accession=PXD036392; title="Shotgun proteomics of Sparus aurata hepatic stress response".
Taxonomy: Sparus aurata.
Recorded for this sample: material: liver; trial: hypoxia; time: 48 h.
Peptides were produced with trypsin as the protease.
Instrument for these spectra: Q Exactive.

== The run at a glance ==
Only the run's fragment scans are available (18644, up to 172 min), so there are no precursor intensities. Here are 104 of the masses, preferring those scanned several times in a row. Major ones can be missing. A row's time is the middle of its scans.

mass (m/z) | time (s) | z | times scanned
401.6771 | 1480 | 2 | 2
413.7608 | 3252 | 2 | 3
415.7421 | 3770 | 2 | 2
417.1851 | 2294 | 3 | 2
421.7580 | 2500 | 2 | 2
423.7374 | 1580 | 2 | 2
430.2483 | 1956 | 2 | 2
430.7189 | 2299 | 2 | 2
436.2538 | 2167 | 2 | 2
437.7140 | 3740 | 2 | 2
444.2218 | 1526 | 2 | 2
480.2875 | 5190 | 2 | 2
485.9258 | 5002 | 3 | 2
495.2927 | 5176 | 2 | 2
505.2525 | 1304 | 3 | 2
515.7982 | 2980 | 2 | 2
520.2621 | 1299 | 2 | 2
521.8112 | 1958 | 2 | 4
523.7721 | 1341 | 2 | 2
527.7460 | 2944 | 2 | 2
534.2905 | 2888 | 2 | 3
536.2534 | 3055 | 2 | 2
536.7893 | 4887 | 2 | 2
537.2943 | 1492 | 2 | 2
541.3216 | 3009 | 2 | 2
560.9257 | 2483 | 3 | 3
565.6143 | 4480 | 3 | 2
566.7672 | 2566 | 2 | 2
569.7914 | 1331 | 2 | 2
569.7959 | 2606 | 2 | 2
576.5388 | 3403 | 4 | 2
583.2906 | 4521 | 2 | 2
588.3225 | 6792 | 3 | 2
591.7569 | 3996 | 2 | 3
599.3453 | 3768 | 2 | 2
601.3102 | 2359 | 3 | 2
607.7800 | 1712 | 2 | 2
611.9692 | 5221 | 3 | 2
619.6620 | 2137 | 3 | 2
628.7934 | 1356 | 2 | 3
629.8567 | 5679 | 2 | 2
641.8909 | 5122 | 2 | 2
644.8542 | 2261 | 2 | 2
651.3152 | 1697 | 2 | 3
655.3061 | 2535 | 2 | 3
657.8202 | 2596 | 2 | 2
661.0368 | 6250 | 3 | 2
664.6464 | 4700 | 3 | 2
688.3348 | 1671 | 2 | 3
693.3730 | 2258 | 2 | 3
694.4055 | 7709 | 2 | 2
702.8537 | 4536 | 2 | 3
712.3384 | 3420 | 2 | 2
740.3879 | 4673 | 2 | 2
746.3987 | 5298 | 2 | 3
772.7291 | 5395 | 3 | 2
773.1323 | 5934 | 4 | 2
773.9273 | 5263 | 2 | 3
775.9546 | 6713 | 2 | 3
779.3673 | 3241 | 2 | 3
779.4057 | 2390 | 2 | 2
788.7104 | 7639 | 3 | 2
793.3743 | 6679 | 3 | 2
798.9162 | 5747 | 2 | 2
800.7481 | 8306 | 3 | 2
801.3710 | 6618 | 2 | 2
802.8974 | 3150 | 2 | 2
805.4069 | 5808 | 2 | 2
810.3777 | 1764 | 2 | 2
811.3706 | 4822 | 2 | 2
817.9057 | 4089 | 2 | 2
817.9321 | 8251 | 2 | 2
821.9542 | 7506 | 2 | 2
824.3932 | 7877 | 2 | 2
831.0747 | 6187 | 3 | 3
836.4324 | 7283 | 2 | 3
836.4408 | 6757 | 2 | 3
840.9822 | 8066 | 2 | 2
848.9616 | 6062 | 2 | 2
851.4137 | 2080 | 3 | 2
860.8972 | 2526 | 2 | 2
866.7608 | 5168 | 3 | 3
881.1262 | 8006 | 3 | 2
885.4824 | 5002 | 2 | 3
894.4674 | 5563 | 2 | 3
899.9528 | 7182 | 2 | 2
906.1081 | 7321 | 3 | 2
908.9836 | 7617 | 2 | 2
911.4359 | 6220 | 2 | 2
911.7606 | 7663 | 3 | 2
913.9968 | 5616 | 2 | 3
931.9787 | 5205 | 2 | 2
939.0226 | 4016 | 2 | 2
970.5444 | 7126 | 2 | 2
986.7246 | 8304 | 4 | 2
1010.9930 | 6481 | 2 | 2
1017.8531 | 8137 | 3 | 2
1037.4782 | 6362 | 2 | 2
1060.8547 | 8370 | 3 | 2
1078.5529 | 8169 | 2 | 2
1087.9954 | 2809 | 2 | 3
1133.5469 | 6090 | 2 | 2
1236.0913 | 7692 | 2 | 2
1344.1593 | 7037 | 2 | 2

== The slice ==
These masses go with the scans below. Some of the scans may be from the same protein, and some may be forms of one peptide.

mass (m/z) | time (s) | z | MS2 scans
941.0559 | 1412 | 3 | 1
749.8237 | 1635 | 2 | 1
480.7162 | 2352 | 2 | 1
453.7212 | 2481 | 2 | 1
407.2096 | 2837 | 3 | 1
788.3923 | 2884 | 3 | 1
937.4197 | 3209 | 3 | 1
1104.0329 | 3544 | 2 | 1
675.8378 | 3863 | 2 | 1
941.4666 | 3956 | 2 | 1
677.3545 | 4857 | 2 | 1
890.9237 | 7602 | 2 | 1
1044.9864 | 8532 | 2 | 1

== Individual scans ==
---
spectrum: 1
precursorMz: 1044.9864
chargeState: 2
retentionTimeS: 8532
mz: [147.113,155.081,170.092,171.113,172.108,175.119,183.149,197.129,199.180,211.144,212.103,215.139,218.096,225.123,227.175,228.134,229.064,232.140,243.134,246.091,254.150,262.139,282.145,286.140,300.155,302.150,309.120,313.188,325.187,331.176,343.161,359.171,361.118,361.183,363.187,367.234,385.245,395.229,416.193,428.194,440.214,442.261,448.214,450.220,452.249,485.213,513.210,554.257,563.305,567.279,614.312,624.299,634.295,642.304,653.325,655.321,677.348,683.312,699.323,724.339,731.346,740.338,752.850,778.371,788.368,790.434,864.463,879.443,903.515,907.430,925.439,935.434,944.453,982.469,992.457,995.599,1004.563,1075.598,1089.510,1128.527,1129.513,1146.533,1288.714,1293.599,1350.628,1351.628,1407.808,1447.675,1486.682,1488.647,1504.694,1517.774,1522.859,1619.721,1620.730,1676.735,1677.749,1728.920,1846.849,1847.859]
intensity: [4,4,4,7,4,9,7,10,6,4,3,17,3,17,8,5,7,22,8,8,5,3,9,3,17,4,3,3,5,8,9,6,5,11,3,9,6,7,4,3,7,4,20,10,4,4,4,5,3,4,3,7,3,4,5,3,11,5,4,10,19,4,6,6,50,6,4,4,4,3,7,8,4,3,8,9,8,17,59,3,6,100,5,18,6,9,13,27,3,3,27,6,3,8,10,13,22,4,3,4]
Likeliest peptide: EIGLGDGPGFGPGFGPWSEGR, 0.90
Fragment annotation: 155.081 -> internal-GP; 171.113 -> internal-IG; 175.119 -> y1; 212.103 -> internal-GPG; 215.139 -> a2; 225.123 -> b2-H2O; 228.134 -> internal-GLG; 232.140 -> y2; 243.134 -> b2; 282.145 -> b3-H2O; 286.140 -> internal-LGD; 300.155 -> b3; 302.150 -> internal-PGF; 343.161 -> internal-GLGD; 359.171 -> internal-GPGF; 361.183 -> y3; 395.229 -> b4-H2O; 428.194 -> internal-GPWS; 448.214 -> y4; 452.249 -> b5-H2O; 567.279 -> b6-H2O; 614.312 -> a7; 624.299 -> b7-H2O; 634.295 -> y5; 642.304 -> b7; 724.339 -> y14++; 731.346 -> y6; 752.850 -> y15++; 778.371 -> b9-H2O; 788.368 -> y7; 925.439 -> b10-H2O; 935.434 -> y8; 982.469 -> b11-H2O; 992.457 -> y9; 1089.510 -> y10; 1128.527 -> y11-H2O; 1129.513 -> y11-NH3; 1146.533 -> y11; 1293.599 -> y12; 1350.628 -> y13; 1351.628 -> y13 13C; 1447.675 -> y14; 1486.682 -> y15-H2O; 1504.694 -> y15; 1619.721 -> y16; 1620.730 -> y16 13C; 1676.735 -> y17; 1677.749 -> y17 13C; 1846.849 -> y19; 1847.859 -> y19 13C
Probably mixed in: NMDPLNDNVATLLNLSTDK [z=2] - 147.113 -> y1; 246.091 -> b2; 262.139 -> y2; 361.118 -> b3; 363.187 -> y3; 450.220 -> y4; 563.305 -> y5; 677.348 -> y6; 790.434 -> y7; 903.515 -> y8; 1004.563 -> y9; 1075.598 -> y10; 1288.714 -> y12; 1517.774 -> y14

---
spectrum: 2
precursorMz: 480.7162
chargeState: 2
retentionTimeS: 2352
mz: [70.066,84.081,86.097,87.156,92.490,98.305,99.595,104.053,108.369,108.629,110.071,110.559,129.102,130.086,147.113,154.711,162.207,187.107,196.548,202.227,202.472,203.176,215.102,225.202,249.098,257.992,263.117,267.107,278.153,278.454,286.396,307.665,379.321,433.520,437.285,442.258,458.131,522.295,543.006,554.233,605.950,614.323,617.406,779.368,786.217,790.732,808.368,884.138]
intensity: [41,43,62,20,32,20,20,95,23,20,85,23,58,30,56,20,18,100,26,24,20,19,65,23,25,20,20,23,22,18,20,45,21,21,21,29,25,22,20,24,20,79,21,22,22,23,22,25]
Likeliest peptide: (ac)-SHWTEMK, 0.98
Fragment annotation: 84.081 -> imm. K-NH3; 104.053 -> imm. M; 110.071 -> imm. H; 129.102 -> y1-H2O; 130.086 -> y1-NH3; 147.113 -> y1; 249.098 -> b2-H2O; 267.107 -> b2; 278.153 -> y2; 554.233 -> b4

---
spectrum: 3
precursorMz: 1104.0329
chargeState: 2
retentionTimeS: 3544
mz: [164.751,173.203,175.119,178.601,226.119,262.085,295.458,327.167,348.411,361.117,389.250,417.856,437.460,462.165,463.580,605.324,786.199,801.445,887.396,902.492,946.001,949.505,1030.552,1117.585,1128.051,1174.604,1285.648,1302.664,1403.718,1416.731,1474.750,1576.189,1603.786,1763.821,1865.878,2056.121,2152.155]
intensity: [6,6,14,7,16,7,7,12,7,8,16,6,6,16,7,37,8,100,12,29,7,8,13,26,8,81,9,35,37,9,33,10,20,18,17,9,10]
Likeliest peptide: VGSVTC(cam)EATQGSQTPVSETLR, 0.99
Fragment annotation: 175.119 -> y1; 226.119 -> b3-H2O; 262.085 -> internal-TC(cam); 327.167 -> internal-QTP; 361.117 -> internal-C(cam)EA; 389.250 -> y3; 462.165 -> internal-TC(cam)EA; 605.324 -> y5; 801.445 -> y7; 887.396 -> b9-H2O; 902.492 -> y8; 1030.552 -> y9; 1117.585 -> y10; 1174.604 -> y11; 1285.648 -> y12-NH3; 1302.664 -> y12; 1403.718 -> y13; 1474.750 -> y14; 1603.786 -> y15; 1763.821 -> y16

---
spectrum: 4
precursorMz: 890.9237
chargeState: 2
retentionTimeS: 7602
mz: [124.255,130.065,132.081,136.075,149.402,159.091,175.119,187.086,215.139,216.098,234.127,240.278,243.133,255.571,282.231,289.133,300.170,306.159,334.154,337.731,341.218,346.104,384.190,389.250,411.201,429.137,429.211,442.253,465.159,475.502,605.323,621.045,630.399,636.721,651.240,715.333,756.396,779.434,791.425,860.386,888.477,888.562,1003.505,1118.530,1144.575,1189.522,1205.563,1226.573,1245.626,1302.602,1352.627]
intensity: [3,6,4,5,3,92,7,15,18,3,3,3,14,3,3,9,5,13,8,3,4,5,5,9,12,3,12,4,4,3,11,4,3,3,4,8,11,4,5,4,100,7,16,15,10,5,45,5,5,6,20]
Likeliest peptide: ELWFSDDPSVTDTLR, 0.99
Fragment annotation: 159.091 -> imm. W; 175.119 -> y1; 215.139 -> a2; 243.133 -> b2; 300.170 -> internal-LW; 306.159 -> internal-WF-CO; 334.154 -> internal-WF; 389.250 -> y3; 411.201 -> b3-H2O; 429.211 -> b3; 465.159 -> internal-FSDD; 605.323 -> y5; 791.425 -> y7; 888.477 -> y8; 1003.505 -> y9; 1118.530 -> y10; 1205.563 -> y11; 1352.627 -> y12

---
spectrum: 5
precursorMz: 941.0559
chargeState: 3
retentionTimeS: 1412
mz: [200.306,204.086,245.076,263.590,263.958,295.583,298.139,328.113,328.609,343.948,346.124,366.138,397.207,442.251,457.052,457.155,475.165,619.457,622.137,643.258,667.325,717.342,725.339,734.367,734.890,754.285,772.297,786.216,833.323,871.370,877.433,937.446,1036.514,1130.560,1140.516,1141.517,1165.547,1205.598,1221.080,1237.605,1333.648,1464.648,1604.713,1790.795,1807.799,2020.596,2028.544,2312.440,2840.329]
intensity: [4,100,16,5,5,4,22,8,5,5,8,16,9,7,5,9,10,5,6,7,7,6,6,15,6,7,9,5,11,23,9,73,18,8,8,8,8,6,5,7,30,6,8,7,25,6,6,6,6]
Likeliest peptide: ETDEPAEVPTN(HexNAc2Hex5)TSSK, 0.90
Fragment annotation: 204.086 -> oxonium HexNAc; 245.076 -> internal-DE; 298.139 -> internal-EPA; 328.113 -> b3-H2O; 346.124 -> b3; 366.138 -> oxonium HexHexNAc; 397.207 -> internal-PAEV; 457.155 -> b4-H2O; 475.165 -> b4; 643.258 -> b6; 717.342 -> y7-NH3; 734.367 -> y7; 754.285 -> b7-H2O; 772.297 -> b7; 871.370 -> b8; 1130.560 -> y11; 1604.713 -> Y0; 1807.799 -> Y1

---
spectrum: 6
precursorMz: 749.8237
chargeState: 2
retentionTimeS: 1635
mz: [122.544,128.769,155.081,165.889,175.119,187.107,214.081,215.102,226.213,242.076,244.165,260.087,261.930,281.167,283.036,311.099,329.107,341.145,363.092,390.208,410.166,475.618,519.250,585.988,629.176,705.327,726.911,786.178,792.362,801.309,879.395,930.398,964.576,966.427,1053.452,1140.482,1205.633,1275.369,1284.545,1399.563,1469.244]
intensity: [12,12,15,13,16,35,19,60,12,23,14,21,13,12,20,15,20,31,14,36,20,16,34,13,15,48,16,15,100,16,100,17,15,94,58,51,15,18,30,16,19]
Likeliest peptide: VDGSSSSSSWEQSR, 0.99
Fragment annotation: 175.119 -> y1; 187.107 -> a2; 215.102 -> b2; 242.076 -> internal-DGS-H2O; 260.087 -> internal-DGS; 341.145 -> b4-H2O; 390.208 -> y3; 519.250 -> y4; 705.327 -> y5; 792.362 -> y6; 879.395 -> y7; 966.427 -> y8; 1053.452 -> y9; 1140.482 -> y10; 1284.545 -> y12; 1399.563 -> y13

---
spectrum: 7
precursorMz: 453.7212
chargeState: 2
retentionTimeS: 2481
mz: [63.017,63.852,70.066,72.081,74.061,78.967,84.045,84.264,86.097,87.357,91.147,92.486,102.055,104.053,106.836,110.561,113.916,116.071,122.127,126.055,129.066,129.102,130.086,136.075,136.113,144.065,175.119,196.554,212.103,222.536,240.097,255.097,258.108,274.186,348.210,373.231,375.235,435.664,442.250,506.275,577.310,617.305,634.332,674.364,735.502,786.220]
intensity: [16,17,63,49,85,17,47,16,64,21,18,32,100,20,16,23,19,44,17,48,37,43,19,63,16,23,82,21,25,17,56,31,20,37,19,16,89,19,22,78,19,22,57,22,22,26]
Likeliest peptide: (ac)-TEQMTVR, 0.99
Fragment annotation: 72.081 -> imm. V; 74.061 -> imm. T; 84.045 -> imm. E-H2O; 102.055 -> imm. E; 104.053 -> imm. M; 116.071 -> a1; 144.065 -> b1; 175.119 -> y1; 255.097 -> b2-H2O; 274.186 -> y2; 375.235 -> y3; 506.275 -> y4; 617.305 -> y5-NH3; 634.332 -> y5

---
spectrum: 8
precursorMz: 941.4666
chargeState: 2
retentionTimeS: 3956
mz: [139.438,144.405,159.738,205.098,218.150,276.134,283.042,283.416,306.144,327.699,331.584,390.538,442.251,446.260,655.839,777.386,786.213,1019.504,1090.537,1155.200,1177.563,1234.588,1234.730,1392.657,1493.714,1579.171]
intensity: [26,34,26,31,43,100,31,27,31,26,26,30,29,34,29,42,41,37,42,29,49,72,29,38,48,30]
Likeliest peptide: FGALTSAGSAGSVGSADVEAK, 0.99
Fragment annotation: 205.098 -> b2; 218.150 -> y2; 276.134 -> b3; 446.260 -> y4; 1019.504 -> y11; 1090.537 -> y12; 1177.563 -> y13; 1234.588 -> y14; 1392.657 -> y16; 1493.714 -> y17

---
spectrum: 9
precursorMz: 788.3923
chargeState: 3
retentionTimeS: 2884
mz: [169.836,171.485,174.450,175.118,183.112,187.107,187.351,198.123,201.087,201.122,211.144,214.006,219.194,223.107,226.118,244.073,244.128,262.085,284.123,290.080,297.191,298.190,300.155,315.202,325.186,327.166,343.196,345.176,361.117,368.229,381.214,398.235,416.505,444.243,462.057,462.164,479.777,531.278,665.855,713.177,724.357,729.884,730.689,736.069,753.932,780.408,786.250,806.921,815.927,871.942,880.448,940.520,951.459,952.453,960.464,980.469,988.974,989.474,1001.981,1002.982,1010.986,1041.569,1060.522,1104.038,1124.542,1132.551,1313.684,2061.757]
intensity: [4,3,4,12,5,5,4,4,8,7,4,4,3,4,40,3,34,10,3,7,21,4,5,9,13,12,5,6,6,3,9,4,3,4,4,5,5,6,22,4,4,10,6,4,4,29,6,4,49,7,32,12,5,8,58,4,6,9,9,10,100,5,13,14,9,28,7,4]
Likeliest peptide: VGSVTC(cam)EATQGSQTPVSETLRR, 0.99
Fragment annotation: 175.118 -> y1; 183.112 -> internal-VT-H2O; 187.107 -> internal-SV; 201.087 -> internal-EA; 201.122 -> internal-VT; 226.118 -> b3-H2O; 244.073 -> internal-TC(cam)-H2O; 244.128 -> b3; 262.085 -> internal-TC(cam); 290.080 -> internal-C(cam)E; 315.202 -> a4; 325.186 -> b4-H2O; 327.166 -> internal-QTP; 343.196 -> b4; 345.176 -> internal-GSVT; 361.117 -> internal-C(cam)EA; 381.214 -> y6++; 444.243 -> b5; 462.164 -> internal-TC(cam)EA; 665.855 -> y12++; 729.884 -> y13++; 780.408 -> y14++; 806.921 -> y15-H2O++; 815.927 -> y15++; 871.942 -> y16-NH3++; 880.448 -> y16++; 940.520 -> y8-NH3; 951.459 -> y17-H2O++; 960.464 -> y17++; 1001.981 -> y18-H2O++; 1010.986 -> y18++; 1041.569 -> y9-NH3; 1060.522 -> y19++; 1104.038 -> y20++; 1132.551 -> y21++; 1313.684 -> y12-NH3

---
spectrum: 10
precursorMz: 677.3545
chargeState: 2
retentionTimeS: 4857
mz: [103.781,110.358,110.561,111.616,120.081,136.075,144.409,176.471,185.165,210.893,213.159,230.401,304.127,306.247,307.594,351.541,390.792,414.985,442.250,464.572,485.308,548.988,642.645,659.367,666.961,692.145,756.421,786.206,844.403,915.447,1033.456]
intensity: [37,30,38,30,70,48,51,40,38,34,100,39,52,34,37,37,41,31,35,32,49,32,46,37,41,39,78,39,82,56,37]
Likeliest peptide: FSSLYPSSPLAGK, 0.90
Fragment annotation: 120.081 -> imm. F; 136.075 -> imm. Y; 304.127 -> b3-H2O; 485.308 -> y5; 659.367 -> y7; 756.421 -> y8

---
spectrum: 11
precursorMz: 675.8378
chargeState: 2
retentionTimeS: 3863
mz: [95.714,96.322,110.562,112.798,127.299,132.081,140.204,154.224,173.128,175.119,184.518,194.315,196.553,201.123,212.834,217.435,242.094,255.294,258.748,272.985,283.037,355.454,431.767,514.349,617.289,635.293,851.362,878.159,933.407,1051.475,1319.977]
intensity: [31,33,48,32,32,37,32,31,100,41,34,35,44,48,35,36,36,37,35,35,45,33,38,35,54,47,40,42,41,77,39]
Likeliest peptide: SIVSLDTSQMNR, 0.90
Fragment annotation: 173.128 -> a2; 175.119 -> y1; 201.123 -> b2; 617.289 -> y5-H2O; 635.293 -> y5; 851.362 -> y7; 1051.475 -> y9

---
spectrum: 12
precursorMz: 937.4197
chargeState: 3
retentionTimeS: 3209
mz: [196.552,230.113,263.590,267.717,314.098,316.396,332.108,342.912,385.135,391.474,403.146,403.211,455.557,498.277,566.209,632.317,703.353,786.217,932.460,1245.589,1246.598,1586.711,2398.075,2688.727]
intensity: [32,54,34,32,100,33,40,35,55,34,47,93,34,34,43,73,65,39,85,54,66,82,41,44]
Likeliest peptide: DDTAYTQVSDKPDEPSETQATQPMR, 0.90
Fragment annotation: 230.113 -> internal-TQ; 314.098 -> b3-H2O; 332.108 -> b3; 385.135 -> b4-H2O; 403.146 -> b4; 403.211 -> y3; 566.209 -> b5; 632.317 -> y5; 703.353 -> y6; 932.460 -> y8; 1245.589 -> y11; 1246.598 -> y11 13C; 1586.711 -> y14

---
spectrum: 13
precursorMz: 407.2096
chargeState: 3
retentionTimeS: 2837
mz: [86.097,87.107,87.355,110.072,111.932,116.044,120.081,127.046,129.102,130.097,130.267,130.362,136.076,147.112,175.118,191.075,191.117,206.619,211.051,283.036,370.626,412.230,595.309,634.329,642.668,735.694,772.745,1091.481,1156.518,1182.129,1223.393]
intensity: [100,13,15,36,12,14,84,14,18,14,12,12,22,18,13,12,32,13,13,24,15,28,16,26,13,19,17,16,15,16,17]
Likeliest peptide: unknown

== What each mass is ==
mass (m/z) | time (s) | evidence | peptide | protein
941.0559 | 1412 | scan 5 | ETDEPAEVPTN(HexNAc2Hex5)TSSK | Protein disulfide-isomerase (A0A671XF97)
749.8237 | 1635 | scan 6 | VDGSSSSSSWEQSR | a variant or close relative of Ig-like domain-containing protein (A0A671TI55)
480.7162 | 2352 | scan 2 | (ac)-SHWTEMK | AFMID
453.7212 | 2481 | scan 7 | (ac)-TEQMTVR | RACK1
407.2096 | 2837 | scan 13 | unlabelled | -
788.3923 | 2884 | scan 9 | VGSVTC(cam)EATQGSQTPVSETLRR | Ig-like domain-containing protein (A0A671TI55)
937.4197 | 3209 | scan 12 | DDTAYTQVSDKPDEPSETQATQPMR | scarb2a
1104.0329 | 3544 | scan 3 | VGSVTC(cam)EATQGSQTPVSETLR | Ig-like domain-containing protein (A0A671TI55)
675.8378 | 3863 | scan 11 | SIVSLDTSQMNR | AGPS
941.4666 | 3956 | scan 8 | FGALTSAGSAGSVGSADVEAK | sarnp
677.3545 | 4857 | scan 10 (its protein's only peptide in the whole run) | FSSLYPSSPLAGK | LSS (rests on one peptide)
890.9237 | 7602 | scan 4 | ELWFSDDPSVTDTLR | AIFM1
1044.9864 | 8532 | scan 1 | EIGLGDGPGFGPGFGPWSEGR | OCIAD2

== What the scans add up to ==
- Scans 3, 6 and 9: 3 peptides of Ig-like domain-containing protein (A0A671TI55) or of its close relatives.